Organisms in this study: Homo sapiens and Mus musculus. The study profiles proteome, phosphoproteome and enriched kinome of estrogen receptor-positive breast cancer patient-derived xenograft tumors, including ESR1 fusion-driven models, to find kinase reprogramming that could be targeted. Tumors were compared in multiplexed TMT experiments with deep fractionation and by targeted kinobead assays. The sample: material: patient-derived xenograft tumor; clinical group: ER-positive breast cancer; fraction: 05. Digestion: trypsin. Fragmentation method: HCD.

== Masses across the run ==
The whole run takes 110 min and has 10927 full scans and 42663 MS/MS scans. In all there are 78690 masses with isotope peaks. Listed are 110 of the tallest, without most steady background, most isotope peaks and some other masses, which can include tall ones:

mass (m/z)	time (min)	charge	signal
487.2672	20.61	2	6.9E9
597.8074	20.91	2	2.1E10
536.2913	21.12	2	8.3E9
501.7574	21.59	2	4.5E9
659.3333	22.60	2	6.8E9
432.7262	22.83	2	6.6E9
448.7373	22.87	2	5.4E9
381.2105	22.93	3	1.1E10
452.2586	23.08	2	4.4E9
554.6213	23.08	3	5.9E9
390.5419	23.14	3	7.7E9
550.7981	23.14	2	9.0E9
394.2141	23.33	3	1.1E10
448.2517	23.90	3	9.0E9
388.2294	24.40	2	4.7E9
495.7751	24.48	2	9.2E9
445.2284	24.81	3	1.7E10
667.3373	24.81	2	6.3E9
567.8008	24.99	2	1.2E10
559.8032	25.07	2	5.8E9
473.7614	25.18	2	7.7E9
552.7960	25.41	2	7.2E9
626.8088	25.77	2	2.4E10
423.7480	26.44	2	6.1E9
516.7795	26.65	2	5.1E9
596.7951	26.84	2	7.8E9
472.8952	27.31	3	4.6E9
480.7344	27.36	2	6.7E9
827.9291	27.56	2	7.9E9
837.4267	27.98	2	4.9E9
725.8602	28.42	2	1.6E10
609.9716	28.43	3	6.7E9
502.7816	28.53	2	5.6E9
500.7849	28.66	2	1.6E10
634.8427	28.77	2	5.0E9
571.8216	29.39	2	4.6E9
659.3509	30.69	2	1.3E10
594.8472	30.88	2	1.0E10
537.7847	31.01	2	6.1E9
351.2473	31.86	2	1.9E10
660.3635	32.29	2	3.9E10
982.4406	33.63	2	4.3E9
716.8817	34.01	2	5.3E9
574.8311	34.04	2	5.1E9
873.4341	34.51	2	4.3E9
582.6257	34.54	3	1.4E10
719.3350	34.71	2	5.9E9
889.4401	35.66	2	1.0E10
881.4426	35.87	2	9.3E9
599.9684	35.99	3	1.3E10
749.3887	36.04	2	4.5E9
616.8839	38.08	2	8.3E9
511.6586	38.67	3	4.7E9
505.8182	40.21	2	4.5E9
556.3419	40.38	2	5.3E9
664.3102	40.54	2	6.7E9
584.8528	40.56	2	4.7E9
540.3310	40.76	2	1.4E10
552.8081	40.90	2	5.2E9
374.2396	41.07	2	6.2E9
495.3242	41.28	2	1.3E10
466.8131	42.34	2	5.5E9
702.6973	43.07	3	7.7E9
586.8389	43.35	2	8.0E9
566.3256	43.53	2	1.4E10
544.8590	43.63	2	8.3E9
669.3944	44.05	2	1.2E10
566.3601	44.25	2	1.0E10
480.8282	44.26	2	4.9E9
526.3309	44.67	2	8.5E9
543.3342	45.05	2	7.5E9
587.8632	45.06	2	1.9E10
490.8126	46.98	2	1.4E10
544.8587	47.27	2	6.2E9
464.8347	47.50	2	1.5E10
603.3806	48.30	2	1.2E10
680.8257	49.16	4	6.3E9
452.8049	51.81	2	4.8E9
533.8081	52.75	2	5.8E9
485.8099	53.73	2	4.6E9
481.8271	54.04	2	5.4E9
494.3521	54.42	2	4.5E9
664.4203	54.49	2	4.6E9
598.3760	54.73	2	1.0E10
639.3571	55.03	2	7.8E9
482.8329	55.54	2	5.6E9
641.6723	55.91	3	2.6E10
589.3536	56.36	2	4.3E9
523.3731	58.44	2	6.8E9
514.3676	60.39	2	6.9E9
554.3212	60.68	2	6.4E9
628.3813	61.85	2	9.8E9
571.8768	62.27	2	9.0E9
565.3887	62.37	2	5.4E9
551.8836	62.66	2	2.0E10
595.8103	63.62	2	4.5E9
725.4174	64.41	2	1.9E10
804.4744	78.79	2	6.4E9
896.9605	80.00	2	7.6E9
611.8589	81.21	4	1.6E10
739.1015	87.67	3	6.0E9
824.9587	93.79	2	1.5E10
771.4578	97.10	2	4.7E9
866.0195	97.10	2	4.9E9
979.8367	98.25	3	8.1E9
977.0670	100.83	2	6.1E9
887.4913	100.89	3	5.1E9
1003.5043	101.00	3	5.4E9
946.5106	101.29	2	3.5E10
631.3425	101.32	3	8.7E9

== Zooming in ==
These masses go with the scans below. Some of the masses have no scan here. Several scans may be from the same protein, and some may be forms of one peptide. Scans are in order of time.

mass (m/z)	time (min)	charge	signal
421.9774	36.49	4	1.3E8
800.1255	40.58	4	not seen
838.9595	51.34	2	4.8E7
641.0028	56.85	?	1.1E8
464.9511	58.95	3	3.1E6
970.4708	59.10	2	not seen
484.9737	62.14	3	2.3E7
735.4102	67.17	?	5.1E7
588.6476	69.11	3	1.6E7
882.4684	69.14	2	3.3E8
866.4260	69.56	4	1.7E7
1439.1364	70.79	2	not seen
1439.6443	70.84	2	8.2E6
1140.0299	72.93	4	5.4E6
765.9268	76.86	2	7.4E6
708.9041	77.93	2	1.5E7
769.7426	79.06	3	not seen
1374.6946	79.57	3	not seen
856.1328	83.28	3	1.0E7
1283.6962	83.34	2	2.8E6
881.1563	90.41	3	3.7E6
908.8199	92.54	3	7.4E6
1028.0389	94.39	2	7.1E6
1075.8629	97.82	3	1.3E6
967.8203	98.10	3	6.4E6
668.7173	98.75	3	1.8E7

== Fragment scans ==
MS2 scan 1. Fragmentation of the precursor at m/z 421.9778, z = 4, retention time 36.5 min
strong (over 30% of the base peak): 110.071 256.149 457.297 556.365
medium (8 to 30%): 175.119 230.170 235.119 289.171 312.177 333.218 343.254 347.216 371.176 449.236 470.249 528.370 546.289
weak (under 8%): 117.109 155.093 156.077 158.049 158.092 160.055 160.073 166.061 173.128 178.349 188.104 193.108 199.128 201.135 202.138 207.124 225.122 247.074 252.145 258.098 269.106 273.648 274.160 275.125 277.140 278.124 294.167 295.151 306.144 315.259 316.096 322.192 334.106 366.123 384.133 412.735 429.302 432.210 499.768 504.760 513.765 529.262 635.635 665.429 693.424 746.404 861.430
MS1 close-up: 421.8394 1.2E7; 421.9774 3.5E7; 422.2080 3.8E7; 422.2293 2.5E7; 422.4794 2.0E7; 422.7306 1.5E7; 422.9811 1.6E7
Explained peaks: 110.071 imm(H), 158.092 y(1)-NH3, 175.119 y(1), 207.124 internal PH-CO, 225.122 y(3) 2+, 230.170 whole tag, 235.119 internal PH, 247.074 internal MD, 269.106 internal HM, 273.648 y(4) 2+, 275.125 internal HH, 294.167 y(2)-H2O, 295.151 y(2)-NH3, 312.177 y(2), 315.259 a(1), 316.096 internal MDS-H2O, 334.106 internal MDS, 343.254 b(1), 347.216 b(4) 2+, 384.133 internal HMD, 412.735 b(5) 2+, 429.302 a(2), 432.210 y(3)-NH3, 449.236 y(3), 457.297 b(2), 470.249 b(6) 2+, 504.760 b(7)-H2O 2+, 513.765 b(7) 2+, 528.370 a(3), 529.262 y(4)-NH3, 546.289 y(4), 556.365 b(3), 665.429 a(4), 693.424 b(4), 746.404 y(6), 861.430 y(7)
What it could be:
  [TMT6plex]-LNVHMDSIPHHR	99%
Protein: Thioredoxin reductase-like selenoprotein T (SELENOT, P62341)

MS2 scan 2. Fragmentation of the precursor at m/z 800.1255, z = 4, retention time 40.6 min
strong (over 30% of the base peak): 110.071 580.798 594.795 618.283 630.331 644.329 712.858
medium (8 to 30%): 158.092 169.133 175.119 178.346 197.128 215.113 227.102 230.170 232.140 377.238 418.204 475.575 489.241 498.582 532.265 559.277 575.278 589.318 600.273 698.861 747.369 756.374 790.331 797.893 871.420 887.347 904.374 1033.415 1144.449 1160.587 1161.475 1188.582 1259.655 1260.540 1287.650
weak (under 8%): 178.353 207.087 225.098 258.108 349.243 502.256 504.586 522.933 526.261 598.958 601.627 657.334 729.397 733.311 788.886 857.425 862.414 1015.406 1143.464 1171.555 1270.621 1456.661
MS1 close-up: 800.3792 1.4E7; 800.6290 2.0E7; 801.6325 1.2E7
Explained peaks: 110.071 imm(H), 158.092 y(1)-NH3, 169.133 internal PV-CO, 175.119 y(1), 197.128 internal PV, 207.087 internal HS-H2O, 215.113 y(2)-NH3, 225.098 internal HS, 227.102 internal EP, 230.170 whole tag, 232.140 y(2), 258.108 internal QE, 349.243 a(1), 377.238 b(1), 418.204 y(4), 475.575 b(10) 3+, 489.241 y(5), 502.256 b(6) 2+, 504.586 b(11) 3+, 559.277 b(7) 2+, 589.318 b(3), 594.795 b(8) 2+, 600.273 y(6)-H2O, 618.283 y(6), 644.329 b(9) 2+, 712.858 b(10) 2+, 733.311 y(7), 747.369 b(11)-H2O 2+, 756.374 b(11) 2+, 790.331 y(8), 797.893 b(12)-H2O 2+, 862.414 b(13)-H2O 2+, 871.420 b(13) 2+, 887.347 y(9)-NH3, 904.374 y(9), 1015.406 y(10)-H2O, 1033.415 y(10), 1143.464 y(11)-H2O, 1144.449 y(11)-NH3, 1160.587 a(8), 1161.475 y(11), 1171.555 b(8)-NH3, 1188.582 b(8), 1259.655 a(9), 1260.540 y(12), 1270.621 b(9)-NH3, 1287.650 b(9), 1456.661 y(14)
What it could be:
  [TMT6plex]-FPDREENAVHSTEPVVQENGDEAGEGR	99%
Protein: Vigilin (HDLBP, Q00341)

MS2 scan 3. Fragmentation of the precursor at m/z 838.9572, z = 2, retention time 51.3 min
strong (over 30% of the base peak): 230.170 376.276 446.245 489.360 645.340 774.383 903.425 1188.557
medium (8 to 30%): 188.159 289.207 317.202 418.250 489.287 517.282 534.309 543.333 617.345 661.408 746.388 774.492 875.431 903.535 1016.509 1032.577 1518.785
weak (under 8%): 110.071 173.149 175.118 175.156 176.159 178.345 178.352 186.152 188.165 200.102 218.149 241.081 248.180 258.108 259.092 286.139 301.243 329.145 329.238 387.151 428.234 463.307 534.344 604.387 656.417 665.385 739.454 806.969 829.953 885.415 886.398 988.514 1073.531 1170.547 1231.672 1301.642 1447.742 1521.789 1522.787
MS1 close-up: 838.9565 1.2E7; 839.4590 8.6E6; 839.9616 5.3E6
Explained peaks: 200.102 internal AQ, 230.170 whole tag, 241.081 internal EE-H2O, 258.108 internal QE, 259.092 internal EE, 286.139 internal IGD, 289.207 a(1), 317.202 b(1), 329.145 internal EAQ, 376.276 y(1), 387.151 internal QEE, 418.250 a(2), 428.234 b(2)-H2O, 446.245 b(2), 489.287 a(3), 489.360 y(2), 517.282 b(3), 604.387 y(3), 617.345 a(4), 645.340 b(4), 661.408 y(4), 746.388 a(5), 774.383 b(5), 774.492 y(5), 829.953 precursor-H2O 2+, 875.431 a(6), 885.415 b(6)-H2O, 886.398 b(6)-NH3, 903.425 b(6), 903.535 y(6), 988.514 a(7), 1016.509 b(7), 1032.577 y(7), 1073.531 b(8), 1170.547 b(9)-H2O, 1188.557 b(9), 1231.672 y(9), 1301.642 b(10)
What it could be:
  [TMT6plex]-SEAQEEIGDLK[TMT6plex]	99%
Protein: Cytospin-A (SPECC1L, Q69YQ0)

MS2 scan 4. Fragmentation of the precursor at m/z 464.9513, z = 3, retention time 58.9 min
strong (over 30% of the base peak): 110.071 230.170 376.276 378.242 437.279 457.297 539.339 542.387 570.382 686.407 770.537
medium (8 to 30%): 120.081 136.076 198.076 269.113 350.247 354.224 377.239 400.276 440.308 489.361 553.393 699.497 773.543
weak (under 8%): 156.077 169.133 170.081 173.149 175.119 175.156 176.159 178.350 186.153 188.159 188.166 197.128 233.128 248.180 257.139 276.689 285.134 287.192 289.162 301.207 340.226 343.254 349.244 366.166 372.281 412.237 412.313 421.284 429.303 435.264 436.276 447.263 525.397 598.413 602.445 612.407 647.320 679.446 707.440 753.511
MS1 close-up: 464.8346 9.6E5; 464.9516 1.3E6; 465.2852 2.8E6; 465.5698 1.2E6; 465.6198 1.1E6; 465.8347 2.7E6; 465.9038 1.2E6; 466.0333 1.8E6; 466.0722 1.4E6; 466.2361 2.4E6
Explained peaks: 110.071 imm(H), 120.081 imm(F), 136.076 imm(Y), 230.170 whole tag, 257.139 internal HF-CO, 285.134 internal HF, 287.192 b(1), 354.224 b(5) 2+, 372.281 a(2), 376.276 y(1), 400.276 b(2), 412.237 y(4) 2+, 429.303 a(3), 457.297 b(3), 539.339 y(2), 542.387 a(4), 570.382 b(4), 679.446 a(5), 686.407 y(3), 707.440 b(5)
What it could be:
  [TMT6plex]-GLGLHFYK[TMT6plex]	99%
Protein: Nuclear pore complex protein Nup155 (NUP155, O75694)

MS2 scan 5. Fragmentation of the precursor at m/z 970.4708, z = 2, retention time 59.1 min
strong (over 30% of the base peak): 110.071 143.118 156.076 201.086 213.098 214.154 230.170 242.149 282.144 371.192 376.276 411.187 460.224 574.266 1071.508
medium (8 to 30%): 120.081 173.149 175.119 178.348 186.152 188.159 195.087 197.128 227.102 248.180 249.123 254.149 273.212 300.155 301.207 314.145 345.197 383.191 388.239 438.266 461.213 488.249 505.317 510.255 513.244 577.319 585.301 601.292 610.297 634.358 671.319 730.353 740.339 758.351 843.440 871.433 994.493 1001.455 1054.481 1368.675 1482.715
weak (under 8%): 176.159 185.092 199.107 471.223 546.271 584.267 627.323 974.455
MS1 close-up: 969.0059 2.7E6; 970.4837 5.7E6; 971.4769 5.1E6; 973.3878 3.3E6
Explained peaks: -
What it could be: unidentified

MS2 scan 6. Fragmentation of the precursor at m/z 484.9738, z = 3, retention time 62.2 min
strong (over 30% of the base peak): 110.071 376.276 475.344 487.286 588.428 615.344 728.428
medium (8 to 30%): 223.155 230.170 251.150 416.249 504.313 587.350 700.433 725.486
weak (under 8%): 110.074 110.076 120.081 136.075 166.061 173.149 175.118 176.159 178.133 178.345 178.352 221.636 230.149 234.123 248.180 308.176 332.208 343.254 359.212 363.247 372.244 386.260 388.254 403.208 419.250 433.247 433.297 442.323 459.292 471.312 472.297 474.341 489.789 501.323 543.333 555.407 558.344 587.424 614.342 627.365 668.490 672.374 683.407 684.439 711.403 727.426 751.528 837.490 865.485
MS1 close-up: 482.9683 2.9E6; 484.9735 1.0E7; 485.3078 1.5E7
Explained peaks: 110.071 imm(H), 223.155 internal IH-CO, 230.170 whole tag, 251.150 internal IH, 363.247 y(4) 2+, 376.276 y(1), 388.254 a(1), 416.249 b(1), 433.247 b(5) 2+, 459.292 a(2), 475.344 y(2), 487.286 b(2), 489.789 b(6) 2+, 587.350 a(3), 588.428 y(3), 615.344 b(3), 700.433 a(4), 711.403 b(4)-NH3, 725.486 y(4), 728.428 b(4), 837.490 a(5), 865.485 b(5)
What it could be:
  [TMT6plex]-WAQIHLVK[TMT6plex]	99%
Protein: Lysosomal alpha-mannosidase (MAN2B1, O00754)

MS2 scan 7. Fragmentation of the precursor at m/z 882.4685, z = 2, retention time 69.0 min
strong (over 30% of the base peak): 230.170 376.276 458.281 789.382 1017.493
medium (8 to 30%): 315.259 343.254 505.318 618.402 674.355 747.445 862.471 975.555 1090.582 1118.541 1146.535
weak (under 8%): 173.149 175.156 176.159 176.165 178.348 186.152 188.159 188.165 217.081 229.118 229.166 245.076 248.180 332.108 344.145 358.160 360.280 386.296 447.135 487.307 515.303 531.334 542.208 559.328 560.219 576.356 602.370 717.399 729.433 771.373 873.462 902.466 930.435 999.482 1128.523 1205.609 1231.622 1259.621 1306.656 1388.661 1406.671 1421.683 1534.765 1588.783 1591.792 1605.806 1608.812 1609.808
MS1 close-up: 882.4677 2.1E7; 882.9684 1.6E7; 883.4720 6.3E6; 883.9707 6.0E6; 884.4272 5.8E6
Explained peaks: 217.081 internal DT, 229.118 internal DL, 230.170 whole tag, 245.076 internal DE, 315.259 a(1), 332.108 internal DTD, 343.254 b(1), 344.145 internal DDL, 358.160 internal LDE, 376.276 y(1), 447.135 internal DTDD, 458.281 b(2), 487.307 y(2)-H2O, 505.318 y(2), 531.334 a(3), 559.328 b(3), 618.402 y(3), 674.355 b(4), 729.433 y(4)-H2O, 747.445 y(4), 771.373 b(5)-H2O, 789.382 b(5), 862.471 y(5), 873.462 precursor-H2O 2+, 902.466 b(6), 975.555 y(6), 999.482 b(7)-H2O, 1017.493 b(7), 1090.582 y(7), 1118.541 a(8), 1128.523 b(8)-H2O, 1146.535 b(8), 1205.609 y(8), 1231.622 a(9), 1259.621 b(9), 1306.656 y(9), 1388.661 b(10), 1421.683 y(10)
What it could be:
  [TMT6plex]-LDTDDLDEIEK[TMT6plex]	99%
Protein: ATP-dependent RNA helicase DDX19A (DDX19A, Q9NUU7) (or a close relative)

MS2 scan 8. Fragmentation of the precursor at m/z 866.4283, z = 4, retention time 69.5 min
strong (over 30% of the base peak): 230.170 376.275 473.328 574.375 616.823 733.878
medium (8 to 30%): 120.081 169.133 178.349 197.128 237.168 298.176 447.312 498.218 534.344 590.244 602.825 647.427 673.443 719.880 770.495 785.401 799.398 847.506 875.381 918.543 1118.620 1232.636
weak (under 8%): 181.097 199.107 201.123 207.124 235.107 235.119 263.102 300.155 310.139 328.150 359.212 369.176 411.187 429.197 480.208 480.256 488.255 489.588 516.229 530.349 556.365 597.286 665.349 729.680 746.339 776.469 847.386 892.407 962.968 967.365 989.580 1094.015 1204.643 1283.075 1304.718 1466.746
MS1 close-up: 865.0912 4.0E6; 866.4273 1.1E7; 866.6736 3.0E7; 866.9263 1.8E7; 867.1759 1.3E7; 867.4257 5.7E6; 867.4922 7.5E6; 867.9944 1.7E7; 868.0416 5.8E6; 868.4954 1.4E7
Explained peaks: 120.081 imm(F), 169.133 internal PV-CO, 181.097 internal PT-H2O, 197.128 internal PV, 199.107 internal PT, 201.123 internal VT, 207.124 internal PH-CO, 230.170 whole tag, 235.107 internal FD-CO, 235.119 internal PH, 237.168 y(2) 2+, 263.102 internal FD, 298.176 internal PVT, 310.139 internal PTE-H2O, 328.150 internal PTE, 359.212 b(1), 376.275 y(1), 473.328 y(2), 488.255 b(2), 489.588 b(8) 3+, 556.365 y(3)-H2O, 574.375 y(3), 590.244 internal PTEFD, 616.823 b(6) 2+, 665.349 b(7) 2+, 673.443 y(4), 729.680 b(14) 3+, 733.878 b(8) 2+, 746.339 b(4), 770.495 y(5), 799.398 b(9) 2+, 847.386 a(5), 875.381 b(5), 962.968 b(12) 2+, 1094.015 b(14) 2+, 1204.643 a(6), 1232.636 b(6), 1466.746 b(8)
What it could be:
  [TMT6plex]-EEEEEK[TMT6plex]PHMPTEFDFDDEPVTPK[TMT6plex]	99%
Protein: PAXIP1-associated glutamate-rich protein 1 (PAGR1, Q9BTK6)

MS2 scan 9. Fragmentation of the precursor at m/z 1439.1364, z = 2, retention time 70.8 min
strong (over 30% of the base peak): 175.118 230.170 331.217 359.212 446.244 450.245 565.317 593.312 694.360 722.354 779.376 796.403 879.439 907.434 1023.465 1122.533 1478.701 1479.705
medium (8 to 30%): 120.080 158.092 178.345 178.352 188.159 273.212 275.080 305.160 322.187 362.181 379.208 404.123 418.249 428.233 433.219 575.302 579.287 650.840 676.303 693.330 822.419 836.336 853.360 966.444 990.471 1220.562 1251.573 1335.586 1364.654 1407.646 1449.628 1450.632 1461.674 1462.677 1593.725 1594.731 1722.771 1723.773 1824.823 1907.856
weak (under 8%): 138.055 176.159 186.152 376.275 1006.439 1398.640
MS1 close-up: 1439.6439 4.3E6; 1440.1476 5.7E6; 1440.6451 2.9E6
Explained peaks: 120.080 imm(F), 158.092 y(1)-NH3, 175.118 y(1), 230.170 whole tag, 275.080 internal C[Carbamidomethyl]N, 305.160 y(2)-NH3, 322.187 y(2), 331.217 a(1), 359.212 b(1), 362.181 y(3)-NH3, 379.208 y(3), 404.123 internal C[Carbamidomethyl]NE, 418.249 a(2), 428.233 b(2)-H2O, 433.219 y(4)-NH3, 446.244 b(2), 450.245 y(4), 565.317 a(3), 575.302 b(3)-H2O, 579.287 y(5), 593.312 b(3), 676.303 y(6)-NH3, 693.330 y(6), 694.360 a(4), 722.354 b(4), 779.376 b(5), 836.336 y(7)-NH3, 853.360 y(7), 879.439 a(6), 907.434 b(6), 966.444 y(8), 990.471 b(7)-CH4SO, 1006.439 y(9)-NH3, 1023.465 y(9), 1122.533 y(10), 1220.562 b(9)-CH4SO, 1251.573 y(11), 1335.586 b(10)-CH4SO, 1364.654 y(12), 1449.628 b(11)-CH4SO, 1450.632 b(11)-CH4SO isotope, 1461.674 y(13)-NH3, 1462.677 y(13)-NH3 isotope, 1478.701 y(13), 1479.705 y(13) isotope, 1593.725 y(14), 1594.731 y(14) isotope, 1722.771 y(15), 1723.773 y(15) isotope
What it could be:
  [TMT6plex]-ESFEGQM[Oxidation]TEDNIEVGIC[Carbamidomethyl]NEAGFR	90%
Protein: Proteasome subunit alpha type-2 (PSMA2, P25787)

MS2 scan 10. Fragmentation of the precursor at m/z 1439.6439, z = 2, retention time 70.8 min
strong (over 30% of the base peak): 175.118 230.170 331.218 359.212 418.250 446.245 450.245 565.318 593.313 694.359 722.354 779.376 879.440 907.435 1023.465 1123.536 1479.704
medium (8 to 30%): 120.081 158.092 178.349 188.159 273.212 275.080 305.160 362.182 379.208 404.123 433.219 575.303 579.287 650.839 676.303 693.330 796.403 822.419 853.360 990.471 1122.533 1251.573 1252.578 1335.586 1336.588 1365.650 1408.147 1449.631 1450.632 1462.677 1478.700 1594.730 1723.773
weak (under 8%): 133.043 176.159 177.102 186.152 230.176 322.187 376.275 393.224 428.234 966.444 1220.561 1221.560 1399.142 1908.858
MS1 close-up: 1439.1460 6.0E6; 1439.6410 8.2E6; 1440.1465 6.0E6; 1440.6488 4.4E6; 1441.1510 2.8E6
Explained peaks: 120.081 imm(F), 133.043 imm(C(cam)), 158.092 y(1)-NH3, 175.118 y(1), 230.170 whole tag, 275.080 internal C[Carbamidomethyl]N, 305.160 y(2)-NH3, 322.187 y(2), 331.218 a(1), 359.212 b(1), 362.182 y(3)-NH3, 379.208 y(3), 404.123 internal C[Carbamidomethyl]NE, 418.250 a(2), 428.234 b(2)-H2O, 433.219 y(4)-NH3, 446.245 b(2), 450.245 y(4), 565.318 a(3), 575.303 b(3)-H2O, 579.287 y(5), 593.313 b(3), 676.303 y(6)-NH3, 693.330 y(6), 694.359 a(4), 722.354 b(4), 779.376 b(5), 853.360 y(7), 879.440 a(6), 907.435 b(6), 966.444 y(8), 990.471 b(7)-CH4SO, 1023.465 y(9), 1122.533 y(10), 1123.536 y(10) isotope, 1220.561 b(9)-CH4SO, 1221.560 b(9)-CH4SO isotope, 1251.573 y(11), 1252.578 y(11) isotope, 1335.586 b(10)-CH4SO, 1336.588 b(10)-CH4SO isotope, 1449.631 b(11)-CH4SO, 1450.632 b(11)-CH4SO isotope, 1478.700 y(13), 1479.704 y(13) isotope
What it could be:
  [TMT6plex]-ESFEGQM[Oxidation]TEDNIEVGIC[Carbamidomethyl]NEAGFR selected as M+1	95%
Protein: Proteasome subunit alpha type-2 (PSMA2, P25787)

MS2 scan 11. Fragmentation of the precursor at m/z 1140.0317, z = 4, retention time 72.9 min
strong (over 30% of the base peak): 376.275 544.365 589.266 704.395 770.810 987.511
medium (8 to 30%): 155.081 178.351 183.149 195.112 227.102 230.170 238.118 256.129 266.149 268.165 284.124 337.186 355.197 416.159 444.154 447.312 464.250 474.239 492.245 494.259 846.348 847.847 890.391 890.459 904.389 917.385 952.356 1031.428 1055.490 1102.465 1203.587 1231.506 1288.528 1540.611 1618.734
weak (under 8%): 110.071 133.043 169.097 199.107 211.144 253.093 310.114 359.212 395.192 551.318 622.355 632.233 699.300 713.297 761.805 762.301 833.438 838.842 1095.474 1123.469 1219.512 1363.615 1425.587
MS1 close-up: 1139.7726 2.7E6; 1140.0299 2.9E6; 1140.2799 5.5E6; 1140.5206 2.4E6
Explained peaks: 110.071 imm(H), 133.043 imm(C(cam)), 155.081 internal PG, 169.097 internal AP, 183.149 internal LP-CO, 195.112 internal PP, 199.107 internal PE-CO, 211.144 internal LP, 227.102 internal PE, 230.170 whole tag, 238.118 internal PSA-H2O, 253.093 internal HD, 256.129 internal PSA, 266.149 internal APP, 268.165 internal PGL, 284.124 internal EPG, 310.114 internal GHD, 337.186 internal APPA, 355.197 internal PLGS, 359.212 b(1), 376.275 y(1), 395.192 internal PAPE, 416.159 internal PSAC[Carbamidomethyl], 444.154 internal DPC[Carbamidomethyl]A, 447.312 y(2), 474.239 b(2), 492.245 internal PPAPE, 494.259 y(7) 2+, 544.365 y(3), 589.266 b(3), 632.233 internal PSAC[Carbamidomethyl]SE, 704.395 y(4), 713.297 b(11) 2+, 761.805 b(12)-H2O 2+, 762.301 b(12)-NH3 2+, 770.810 b(12) 2+, 833.438 y(5), 838.842 b(14)-H2O 2+, 846.348 b(5), 847.847 b(14) 2+, 890.459 y(6), 904.389 b(15) 2+, 917.385 b(6), 987.511 y(7), 1031.428 b(7), 1055.490 y(18) 2+, 1102.465 b(8), 1203.587 y(9), 1231.506 b(9), 1288.528 b(10), 1363.615 y(10), 1425.587 b(11), 1540.611 b(12), 1618.734 y(13)
What it could be:
  [TMT6plex]-EDDPC[Carbamidomethyl]ANAEGHDPGLPLGSLTAPPAPEPSAC[Carbamidomethyl]SEPGEC[Carbamidomethyl]PAK[TMT6plex] selected as M+1	99%
Protein: PWWP domain-containing DNA repair factor 3A (PWWP3A, Q2TAK8)

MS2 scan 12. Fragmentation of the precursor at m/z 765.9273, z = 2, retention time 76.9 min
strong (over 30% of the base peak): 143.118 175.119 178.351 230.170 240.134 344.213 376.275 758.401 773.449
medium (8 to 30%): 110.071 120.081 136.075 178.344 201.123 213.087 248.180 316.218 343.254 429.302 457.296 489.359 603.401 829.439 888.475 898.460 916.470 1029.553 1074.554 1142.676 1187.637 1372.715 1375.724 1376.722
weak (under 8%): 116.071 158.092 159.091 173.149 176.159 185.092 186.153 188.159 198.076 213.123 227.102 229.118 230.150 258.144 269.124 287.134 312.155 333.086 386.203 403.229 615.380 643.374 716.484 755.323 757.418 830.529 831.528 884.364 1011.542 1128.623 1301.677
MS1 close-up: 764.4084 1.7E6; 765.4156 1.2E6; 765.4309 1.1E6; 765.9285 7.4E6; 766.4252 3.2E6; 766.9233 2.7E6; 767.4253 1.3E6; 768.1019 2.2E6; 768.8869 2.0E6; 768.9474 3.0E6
Explained peaks: 158.092 y(1)-NH3, 159.091 imm(W), 175.119 y(1), 230.170 whole tag, 287.134 y(2)-NH3, 316.218 a(1), 344.213 b(1), 386.203 y(3)-NH3, 403.229 y(3), 429.302 a(2), 457.296 b(2), 615.380 y(5), 643.374 b(3), 757.418 precursor-NH3 2+, 758.401 b(4), 773.449 y(7), 829.439 b(5), 888.475 y(8), 898.460 b(6)-H2O, 916.470 b(6), 1011.542 b(7)-H2O, 1029.553 b(7), 1074.554 y(9), 1128.623 b(8), 1187.637 y(10)
What it could be:
  [TMT6plex]-NIWDASLVVER	99%
Protein: Nuclear pore complex protein Nup155 (NUP155, O75694)

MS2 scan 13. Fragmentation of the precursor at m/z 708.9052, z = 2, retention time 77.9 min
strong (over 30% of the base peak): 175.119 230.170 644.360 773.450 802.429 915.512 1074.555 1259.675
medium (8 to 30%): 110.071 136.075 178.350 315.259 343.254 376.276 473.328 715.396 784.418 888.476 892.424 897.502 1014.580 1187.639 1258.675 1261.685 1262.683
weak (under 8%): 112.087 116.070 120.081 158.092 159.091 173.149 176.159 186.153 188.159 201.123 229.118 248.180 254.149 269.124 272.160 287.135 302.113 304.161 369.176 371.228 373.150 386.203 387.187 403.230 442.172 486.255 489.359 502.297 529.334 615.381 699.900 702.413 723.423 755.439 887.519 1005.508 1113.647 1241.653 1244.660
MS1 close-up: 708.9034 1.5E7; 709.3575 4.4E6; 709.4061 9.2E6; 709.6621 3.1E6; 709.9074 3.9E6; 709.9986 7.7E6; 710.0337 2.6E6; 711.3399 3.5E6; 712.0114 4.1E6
Relative to scan 12, the neutral mass is about 114.04 Da lighter. Shared peaks include that scan's y(1), y(3), y(5), y(7), y(8) and y(9). Moved by the same mass: that scan's b(2) to 343.254 (b(1) here), b(3) to 529.334 (b(2) here), b(4) to 644.360 (b(3) here), b(5) to 715.396 (b(4) here), b(6) to 802.429 (b(5) here).
Explained peaks: 112.087 imm(R-NH3), 158.092 y(1)-NH3, 159.091 imm(W), 175.119 y(1), 201.123 internal SL, 229.118 internal VE, 230.170 whole tag, 254.149 internal ASL-H2O, 272.160 internal ASL, 287.135 y(2)-NH3, 302.113 internal WD, 304.161 y(2), 315.259 a(1), 343.254 b(1), 371.228 internal ASLV, 373.150 internal WDA, 386.203 y(3)-NH3, 387.187 internal DASL, 403.230 y(3), 502.297 y(4), 529.334 b(2), 615.381 y(5), 644.360 b(3), 699.900 precursor-H2O 2+, 702.413 y(6), 715.396 b(4), 755.439 y(7)-H2O, 773.450 y(7), 784.418 b(5)-H2O, 802.429 b(5), 887.519 a(6), 888.476 y(8), 897.502 b(6)-H2O, 915.512 b(6), 1014.580 b(7), 1074.555 y(9), 1113.647 b(8)
What it could be:
  [TMT6plex]-IWDASLVVER	99%
Protein: Nuclear pore complex protein Nup155 (NUP155, O75694)

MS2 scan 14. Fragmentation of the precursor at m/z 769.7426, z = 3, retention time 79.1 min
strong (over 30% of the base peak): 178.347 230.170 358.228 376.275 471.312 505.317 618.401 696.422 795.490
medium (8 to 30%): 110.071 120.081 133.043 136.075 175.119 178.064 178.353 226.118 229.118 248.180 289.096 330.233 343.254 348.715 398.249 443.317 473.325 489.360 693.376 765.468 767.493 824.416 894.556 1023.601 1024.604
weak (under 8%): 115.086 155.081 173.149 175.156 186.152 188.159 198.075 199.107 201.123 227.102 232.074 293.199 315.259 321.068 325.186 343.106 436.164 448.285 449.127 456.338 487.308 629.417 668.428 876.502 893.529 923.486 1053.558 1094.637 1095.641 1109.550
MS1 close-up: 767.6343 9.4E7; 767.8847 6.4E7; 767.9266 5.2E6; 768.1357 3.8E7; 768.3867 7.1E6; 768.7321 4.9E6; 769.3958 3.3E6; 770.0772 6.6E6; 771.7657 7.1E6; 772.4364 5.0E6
Explained peaks: 120.081 imm(F), 133.043 imm(C(cam)), 201.123 internal VE-CO, 226.118 internal PQ, 229.118 internal VE, 230.170 whole tag, 232.074 internal AC[Carbamidomethyl], 289.096 internal C[Carbamidomethyl]Q, 321.068 internal C[Carbamidomethyl]C[Carbamidomethyl], 325.186 internal PQV, 330.233 a(1), 358.228 b(1), 376.275 y(1), 436.164 internal C[Carbamidomethyl]QF, 443.317 a(2), 449.127 internal C[Carbamidomethyl]C[Carbamidomethyl]Q, 471.312 b(2), 487.308 y(2)-H2O, 505.317 y(2), 618.401 y(3), 668.428 a(4), 696.422 b(4), 765.468 y(4), 767.493 a(5), 795.490 b(5), 876.502 y(5)-NH3, 893.529 y(5), 894.556 b(6), 1023.601 b(7), 1024.604 b(7) isotope, 1053.558 y(6), 1094.637 b(8), 1095.641 b(8) isotope
What it could be:
  [TMT6plex]-QIPQVVEAC[Carbamidomethyl]C[Carbamidomethyl]QFIEK[TMT6plex]	99%
Protein: Rho GTPase-activating protein 36 (ARHGAP36, Q6ZRI8)

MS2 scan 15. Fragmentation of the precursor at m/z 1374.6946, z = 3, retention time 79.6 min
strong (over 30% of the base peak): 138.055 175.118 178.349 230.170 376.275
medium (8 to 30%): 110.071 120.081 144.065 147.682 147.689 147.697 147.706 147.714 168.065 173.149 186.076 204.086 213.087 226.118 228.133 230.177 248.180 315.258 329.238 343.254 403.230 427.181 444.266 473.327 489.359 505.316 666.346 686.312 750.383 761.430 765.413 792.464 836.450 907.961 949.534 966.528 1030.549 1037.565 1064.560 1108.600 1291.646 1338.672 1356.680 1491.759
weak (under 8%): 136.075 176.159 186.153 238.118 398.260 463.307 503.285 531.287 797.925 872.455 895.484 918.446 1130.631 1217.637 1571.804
Explained peaks: 175.118 y(1), 230.170 whole tag, 750.383 b(13) 2+, 797.925 b(14)-H2O 2+, 907.961 b(16) 2+, 1030.549 y(10), 1291.646 y(13), 1491.759 y(15)
What it could be:
  [TMT6plex]-RDISAQEGASPASLMAMGTTSPQLSLSSSPTASVTPTTR selected as M+1	60%
  other	40%
Protein: Cytospin-A (SPECC1L, Q69YQ0), if the peptide is right

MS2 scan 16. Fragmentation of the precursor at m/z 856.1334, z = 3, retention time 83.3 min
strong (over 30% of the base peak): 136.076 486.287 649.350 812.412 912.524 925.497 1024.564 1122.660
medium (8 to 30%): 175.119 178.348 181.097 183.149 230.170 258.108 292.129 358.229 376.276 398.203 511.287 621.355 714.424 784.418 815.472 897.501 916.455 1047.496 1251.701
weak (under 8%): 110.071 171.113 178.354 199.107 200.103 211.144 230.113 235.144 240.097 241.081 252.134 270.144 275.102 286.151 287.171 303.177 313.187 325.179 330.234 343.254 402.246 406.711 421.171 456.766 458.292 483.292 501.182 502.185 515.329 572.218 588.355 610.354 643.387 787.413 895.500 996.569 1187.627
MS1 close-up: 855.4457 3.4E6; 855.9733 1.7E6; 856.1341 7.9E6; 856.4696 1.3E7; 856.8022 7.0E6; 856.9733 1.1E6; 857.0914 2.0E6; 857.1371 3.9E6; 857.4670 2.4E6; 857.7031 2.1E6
Explained peaks: 136.076 imm(Y), 171.113 internal PT-CO, 175.119 y(1), 181.097 internal PT-H2O, 183.149 internal PI-CO, 199.107 internal PT, 200.103 internal AQ, 211.144 internal PI, 230.113 internal QE-CO, 230.170 whole tag, 240.097 internal QE-H2O, 252.134 internal PTA-H2O, 258.108 internal QE, 270.144 internal PTA, 286.151 y(2)-NH3, 292.129 internal QY, 303.177 y(2), 313.187 internal AQL, 330.234 a(1), 358.229 b(1), 398.203 internal PTAQ, 402.246 y(3), 421.171 internal YQE, 456.766 y(8) 2+, 458.292 a(2), 486.287 b(2), 511.287 internal PTAQL, 515.329 y(4), 610.354 internal PTAQLV, 621.355 a(3), 643.387 y(5), 649.350 b(3), 714.424 y(6), 784.418 a(4), 812.412 b(4), 815.472 y(7), 895.500 y(8)-NH3, 897.501 a(5), 912.524 y(8), 925.497 b(5), 996.569 a(6), 1024.564 b(6), 1122.660 y(10), 1187.627 b(7), 1251.701 y(11)
What it could be:
  [TMT6plex]-QQYYLVYQEPIPTAQLVQR	99%
Protein: Proteasome subunit alpha type-2 (PSMA2, P25787)

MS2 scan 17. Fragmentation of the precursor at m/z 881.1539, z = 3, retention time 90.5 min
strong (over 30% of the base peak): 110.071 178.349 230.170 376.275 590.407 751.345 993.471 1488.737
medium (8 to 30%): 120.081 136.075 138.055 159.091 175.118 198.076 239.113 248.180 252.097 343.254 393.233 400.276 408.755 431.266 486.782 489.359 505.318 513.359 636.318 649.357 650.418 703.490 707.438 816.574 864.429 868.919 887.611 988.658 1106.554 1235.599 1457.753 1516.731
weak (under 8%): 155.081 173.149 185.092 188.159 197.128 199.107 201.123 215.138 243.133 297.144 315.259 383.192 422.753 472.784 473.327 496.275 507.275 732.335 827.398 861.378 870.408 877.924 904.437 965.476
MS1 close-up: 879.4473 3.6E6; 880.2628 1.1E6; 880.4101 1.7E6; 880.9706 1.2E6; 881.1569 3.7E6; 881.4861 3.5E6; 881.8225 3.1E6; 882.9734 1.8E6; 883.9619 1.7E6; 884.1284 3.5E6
Explained peaks: 110.071 imm(H), 136.075 imm(Y), 197.128 internal LT-H2O, 215.138 internal LT, 230.170 whole tag, 239.113 internal HT, 243.133 internal LE, 376.275 y(1), 393.233 b(1), 400.276 y(5)-NH3 2+, 489.359 y(2), 507.275 b(2), 590.407 y(3), 636.318 b(3), 703.490 y(4), 751.345 b(4), 816.574 y(5), 827.398 b(12) 2+, 864.429 b(5), 868.919 b(13)-H2O 2+, 877.924 b(13) 2+, 887.611 y(6), 904.437 b(14)-H2O 2+, 965.476 a(6), 988.658 y(7), 993.471 b(6), 1106.554 b(7), 1235.599 b(8), 1488.737 a(11), 1516.731 b(11)
What it could be:
  [TMT6plex]-YNEDLELED[Dehydrated]AIHTAILTLK[TMT6plex]	85%
  other	15%
Protein: Proteasome subunit alpha type-2 (PSMA2, P25787)

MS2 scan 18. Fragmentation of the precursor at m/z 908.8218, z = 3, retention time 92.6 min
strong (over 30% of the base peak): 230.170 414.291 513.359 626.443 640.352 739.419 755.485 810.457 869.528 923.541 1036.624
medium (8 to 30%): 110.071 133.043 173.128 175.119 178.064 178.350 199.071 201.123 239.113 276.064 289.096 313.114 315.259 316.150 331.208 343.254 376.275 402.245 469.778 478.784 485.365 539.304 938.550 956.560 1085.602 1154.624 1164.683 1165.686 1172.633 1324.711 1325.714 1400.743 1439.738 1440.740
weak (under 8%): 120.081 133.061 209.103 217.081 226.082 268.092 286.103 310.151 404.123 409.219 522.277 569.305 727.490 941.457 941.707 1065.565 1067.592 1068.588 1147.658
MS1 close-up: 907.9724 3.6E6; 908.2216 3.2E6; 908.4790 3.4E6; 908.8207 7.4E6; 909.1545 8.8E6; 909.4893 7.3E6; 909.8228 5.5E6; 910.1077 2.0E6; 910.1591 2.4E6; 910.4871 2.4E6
Explained peaks: 110.071 imm(H), 133.043 imm(C(cam)), 173.128 internal SL-CO, 175.119 y(1), 199.071 internal SE-H2O, 201.123 internal SL, 209.103 internal HA, 217.081 internal SE, 230.170 whole tag, 239.113 internal TH, 276.064 internal DC[Carbamidomethyl], 289.096 internal C[Carbamidomethyl]Q, 310.151 internal THA, 315.259 a(1), 316.150 internal SLD, 331.208 y(3), 343.254 b(1), 402.245 y(4), 404.123 internal DC[Carbamidomethyl]Q, 409.219 internal AVTH, 414.291 b(2), 485.365 a(3), 513.359 b(3), 522.277 y(5)-NH3, 539.304 y(5), 626.443 b(4), 640.352 y(6), 727.490 a(5), 739.419 y(7), 755.485 b(5), 810.457 y(8), 869.528 b(6), 923.541 y(9), 938.550 b(7)-H2O, 956.560 b(7), 1036.624 y(10), 1067.592 b(8)-H2O, 1068.588 b(8)-H2O isotope, 1085.602 b(8), 1147.658 y(11)-NH3, 1154.624 b(9)-H2O, 1164.683 y(11), 1165.686 y(11) isotope, 1172.633 b(9), 1324.711 y(12), 1325.714 y(12) isotope, 1400.743 b(11), 1439.738 y(13), 1440.740 y(13) isotope
What it could be:
  [TMT6plex]-IAVIENSESLDC[Carbamidomethyl]QLLAVTHAGVR	99%
Protein: Nuclear pore complex protein Nup155 (NUP155, O75694)

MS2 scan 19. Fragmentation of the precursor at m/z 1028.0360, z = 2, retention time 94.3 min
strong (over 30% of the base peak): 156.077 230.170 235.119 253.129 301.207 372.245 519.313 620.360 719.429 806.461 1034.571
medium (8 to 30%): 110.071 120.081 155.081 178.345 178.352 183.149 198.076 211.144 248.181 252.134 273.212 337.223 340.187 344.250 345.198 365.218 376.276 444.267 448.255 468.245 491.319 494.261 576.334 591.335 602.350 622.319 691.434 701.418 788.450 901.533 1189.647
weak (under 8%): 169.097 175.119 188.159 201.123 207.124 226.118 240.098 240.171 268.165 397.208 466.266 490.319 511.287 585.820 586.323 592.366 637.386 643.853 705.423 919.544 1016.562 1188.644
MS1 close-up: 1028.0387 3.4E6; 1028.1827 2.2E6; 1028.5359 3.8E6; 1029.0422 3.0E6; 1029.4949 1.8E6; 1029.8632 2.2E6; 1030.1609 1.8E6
Explained peaks: 110.071 imm(H), 120.081 imm(F), 155.081 internal PG, 156.077 y(1), 183.149 internal PL-CO, 201.123 internal TV, 211.144 internal PL, 230.170 whole tag, 235.119 y(2)-H2O, 252.134 internal PGP, 253.129 y(2), 268.165 internal GPL, 273.212 a(1), 301.207 b(1), 340.187 internal PLE, 344.250 a(2), 365.218 internal PGPL, 372.245 b(2), 397.208 internal GPLE, 468.245 internal PLEQ, 491.319 a(3), 494.261 internal PGPLE, 519.313 b(3), 592.366 a(4), 602.350 b(4)-H2O, 620.360 b(4), 622.319 internal PGPLEQ, 691.434 a(5), 701.418 b(5)-H2O, 719.429 b(5), 788.450 b(6)-H2O, 806.461 b(6), 901.533 b(7)-H2O, 919.544 b(7), 1016.562 b(8)-H2O, 1034.571 b(8), 1188.644 b(10), 1189.647 b(10) isotope
What it could be:
  [TMT6plex]-AAFTVSLDPGPLEQFPH	99%
Protein: mRNA turnover protein 4 homolog (MRTO4, Q9UKD2)

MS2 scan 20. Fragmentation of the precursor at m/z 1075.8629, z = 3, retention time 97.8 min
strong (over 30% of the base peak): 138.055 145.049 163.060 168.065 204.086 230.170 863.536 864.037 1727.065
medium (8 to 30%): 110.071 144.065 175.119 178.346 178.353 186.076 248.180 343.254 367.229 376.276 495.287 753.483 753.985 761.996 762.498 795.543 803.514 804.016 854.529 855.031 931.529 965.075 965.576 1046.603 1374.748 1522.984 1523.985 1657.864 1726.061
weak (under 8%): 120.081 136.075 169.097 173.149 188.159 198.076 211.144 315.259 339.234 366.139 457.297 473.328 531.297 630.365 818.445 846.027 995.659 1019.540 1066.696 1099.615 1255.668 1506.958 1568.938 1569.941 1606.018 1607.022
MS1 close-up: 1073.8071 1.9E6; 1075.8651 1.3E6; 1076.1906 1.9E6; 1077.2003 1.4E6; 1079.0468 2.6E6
Explained peaks: 138.055 HexNAc fragment, 144.065 HexNAc fragment, 168.065 HexNAc-2H2O, 175.119 y(1), 186.076 HexNAc-H2O, 204.086 HexNAc, 230.170 whole tag, 315.259 a(1), 343.254 b(1), 366.139 HexHexNAc, 457.297 b(2), 761.996 Y0 2+, 762.498 Y0 2+ isotope, 795.543 y(7), 863.536 Y1 2+, 864.037 Y1 2+ isotope, 965.075 Y2 2+, 965.576 Y2 2+ isotope, 995.659 y(9), 1066.696 y(10), 1522.984 Y0, 1523.985 Y0 isotope, 1726.061 Y1, 1727.065 Y1 isotope
What it could be:
  [TMT6plex]-LN[Glycan:HexNAc2Hex8]ASLPALLLIR	90%
Protein: V-type proton ATPase subunit S1 (ATP6AP1, Q15904)

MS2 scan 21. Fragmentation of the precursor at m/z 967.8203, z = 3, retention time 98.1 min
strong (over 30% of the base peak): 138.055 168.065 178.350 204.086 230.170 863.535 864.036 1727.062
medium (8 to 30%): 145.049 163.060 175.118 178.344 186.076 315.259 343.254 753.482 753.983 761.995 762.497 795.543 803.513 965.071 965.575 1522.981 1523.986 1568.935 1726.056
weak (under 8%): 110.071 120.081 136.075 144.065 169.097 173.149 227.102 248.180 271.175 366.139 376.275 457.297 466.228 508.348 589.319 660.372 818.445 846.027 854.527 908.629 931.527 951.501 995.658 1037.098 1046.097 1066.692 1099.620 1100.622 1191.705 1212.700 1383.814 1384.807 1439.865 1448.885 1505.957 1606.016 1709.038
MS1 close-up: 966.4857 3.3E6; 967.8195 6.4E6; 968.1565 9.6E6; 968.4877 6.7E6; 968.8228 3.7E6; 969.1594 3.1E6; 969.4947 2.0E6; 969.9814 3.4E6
Explained peaks: 138.055 HexNAc fragment, 144.065 HexNAc fragment, 168.065 HexNAc-2H2O, 175.118 y(1), 186.076 HexNAc-H2O, 204.086 HexNAc, 230.170 whole tag, 271.175 y(2)-NH3, 315.259 a(1), 343.254 b(1), 366.139 HexHexNAc, 457.297 b(2), 508.348 internal PALLL, 761.995 Y0 2+, 762.497 Y0 2+ isotope, 795.543 y(7), 863.535 Y1 2+, 864.036 Y1 2+ isotope, 908.629 y(8), 965.071 Y2 2+, 965.575 Y2 2+ isotope, 995.658 y(9), 1046.097 Y3 2+, 1066.692 y(10), 1522.981 Y0, 1523.986 Y0 isotope, 1726.056 Y1
What it could be:
  [TMT6plex]-LN[Glycan:HexNAc2Hex6]ASLPALLLIR	90%
Protein: V-type proton ATPase subunit S1 (ATP6AP1, Q15904)

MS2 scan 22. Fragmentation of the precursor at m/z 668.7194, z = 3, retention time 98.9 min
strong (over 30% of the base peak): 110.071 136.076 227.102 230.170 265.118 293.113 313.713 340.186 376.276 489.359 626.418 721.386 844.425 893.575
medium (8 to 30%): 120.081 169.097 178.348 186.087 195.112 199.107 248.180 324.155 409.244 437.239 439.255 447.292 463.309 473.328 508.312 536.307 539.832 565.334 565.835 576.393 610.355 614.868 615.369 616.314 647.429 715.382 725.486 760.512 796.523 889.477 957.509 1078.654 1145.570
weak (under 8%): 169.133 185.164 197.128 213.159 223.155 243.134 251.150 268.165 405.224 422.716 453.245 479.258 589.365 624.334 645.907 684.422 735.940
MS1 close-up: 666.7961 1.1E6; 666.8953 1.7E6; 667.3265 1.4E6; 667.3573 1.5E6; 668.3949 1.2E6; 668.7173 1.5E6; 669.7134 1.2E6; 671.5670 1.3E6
Explained peaks: 223.155 y(2)-H2O 2+, 230.170 whole tag, 376.276 y(1), 463.309 y(2), 576.393 y(3), 616.314 b(4), 647.429 y(4), 715.382 b(5), 760.512 y(5), 844.425 b(6), 957.509 b(7), 1145.570 b(9)
What it could be:
  [TMT6plex]-EAGEVELMGVLALSK[TMT6plex]	99%
Protein: Apolipoprotein B receptor (APOBR, Q0VD83)

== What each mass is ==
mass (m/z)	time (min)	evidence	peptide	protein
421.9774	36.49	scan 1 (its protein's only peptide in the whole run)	[TMT6plex]-LNVHMDSIPHHR	SELENOT (rests on one peptide)
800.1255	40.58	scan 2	[TMT6plex]-FPDREENAVHSTEPVVQENGDEAGEGR	HDLBP
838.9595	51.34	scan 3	[TMT6plex]-SEAQEEIGDLK[TMT6plex]	SPECC1L
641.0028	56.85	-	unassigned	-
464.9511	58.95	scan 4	[TMT6plex]-GLGLHFYK[TMT6plex]	NUP155
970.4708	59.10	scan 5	unassigned	-
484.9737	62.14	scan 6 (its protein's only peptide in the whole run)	[TMT6plex]-WAQIHLVK[TMT6plex]	MAN2B1 (rests on one peptide)
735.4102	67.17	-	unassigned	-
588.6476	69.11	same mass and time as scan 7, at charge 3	[TMT6plex]-LDTDDLDEIEK[TMT6plex]	DDX19A (or a close relative)
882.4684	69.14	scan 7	[TMT6plex]-LDTDDLDEIEK[TMT6plex]	DDX19A (or a close relative)
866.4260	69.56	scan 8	[TMT6plex]-EEEEEK[TMT6plex]PHMPTEFDFDDEPVTPK[TMT6plex]	PAGR1
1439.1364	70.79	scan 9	[TMT6plex]-ESFEGQM[Oxidation]TEDNIEVGIC[Carbamidomethyl]NEAGFR	PSMA2
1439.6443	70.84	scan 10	[TMT6plex]-ESFEGQM[Oxidation]TEDNIEVGIC[Carbamidomethyl]NEAGFR selected as M+1	PSMA2
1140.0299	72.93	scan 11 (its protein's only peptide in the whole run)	[TMT6plex]-EDDPC[Carbamidomethyl]ANAEGHDPGLPLGSLTAPPAPEPSAC[Carbamidomethyl]SEPGEC[Carbamidomethyl]PAK[TMT6plex] selected as M+1	PWWP3A (rests on one peptide)
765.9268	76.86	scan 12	[TMT6plex]-NIWDASLVVER	NUP155
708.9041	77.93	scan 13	[TMT6plex]-IWDASLVVER	NUP155
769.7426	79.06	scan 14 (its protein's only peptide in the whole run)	[TMT6plex]-QIPQVVEAC[Carbamidomethyl]C[Carbamidomethyl]QFIEK[TMT6plex]	ARHGAP36 (rests on one peptide)
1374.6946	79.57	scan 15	[TMT6plex]-RDISAQEGASPASLMAMGTTSPQLSLSSSPTASVTPTTR selected as M+1 (uncertain)	SPECC1L, if the peptide is right
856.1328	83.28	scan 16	[TMT6plex]-QQYYLVYQEPIPTAQLVQR	PSMA2
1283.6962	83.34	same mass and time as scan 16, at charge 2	[TMT6plex]-QQYYLVYQEPIPTAQLVQR	PSMA2
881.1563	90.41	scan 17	[TMT6plex]-YNEDLELED[Dehydrated]AIHTAILTLK[TMT6plex]	PSMA2
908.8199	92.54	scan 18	[TMT6plex]-IAVIENSESLDC[Carbamidomethyl]QLLAVTHAGVR	NUP155
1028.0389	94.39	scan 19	[TMT6plex]-AAFTVSLDPGPLEQFPH	MRTO4
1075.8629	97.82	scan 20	[TMT6plex]-LN[Glycan:HexNAc2Hex8]ASLPALLLIR	ATP6AP1
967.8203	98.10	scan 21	[TMT6plex]-LN[Glycan:HexNAc2Hex6]ASLPALLLIR	ATP6AP1
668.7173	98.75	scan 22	[TMT6plex]-EAGEVELMGVLALSK[TMT6plex]	APOBR

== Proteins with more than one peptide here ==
- Scans 4, 12, 13 and 18: 4 peptides of Nuclear pore complex protein Nup155 (NUP155, O75694). These scans cover residues 345-367, 676-686 and 944-951 of its 1391 residues.
- Scans 9, 10, 16 and 17: 3 peptides of Proteasome subunit alpha type-2 (PSMA2, P25787). These scans cover residues 95-113 and 178-219 of its 234 residues.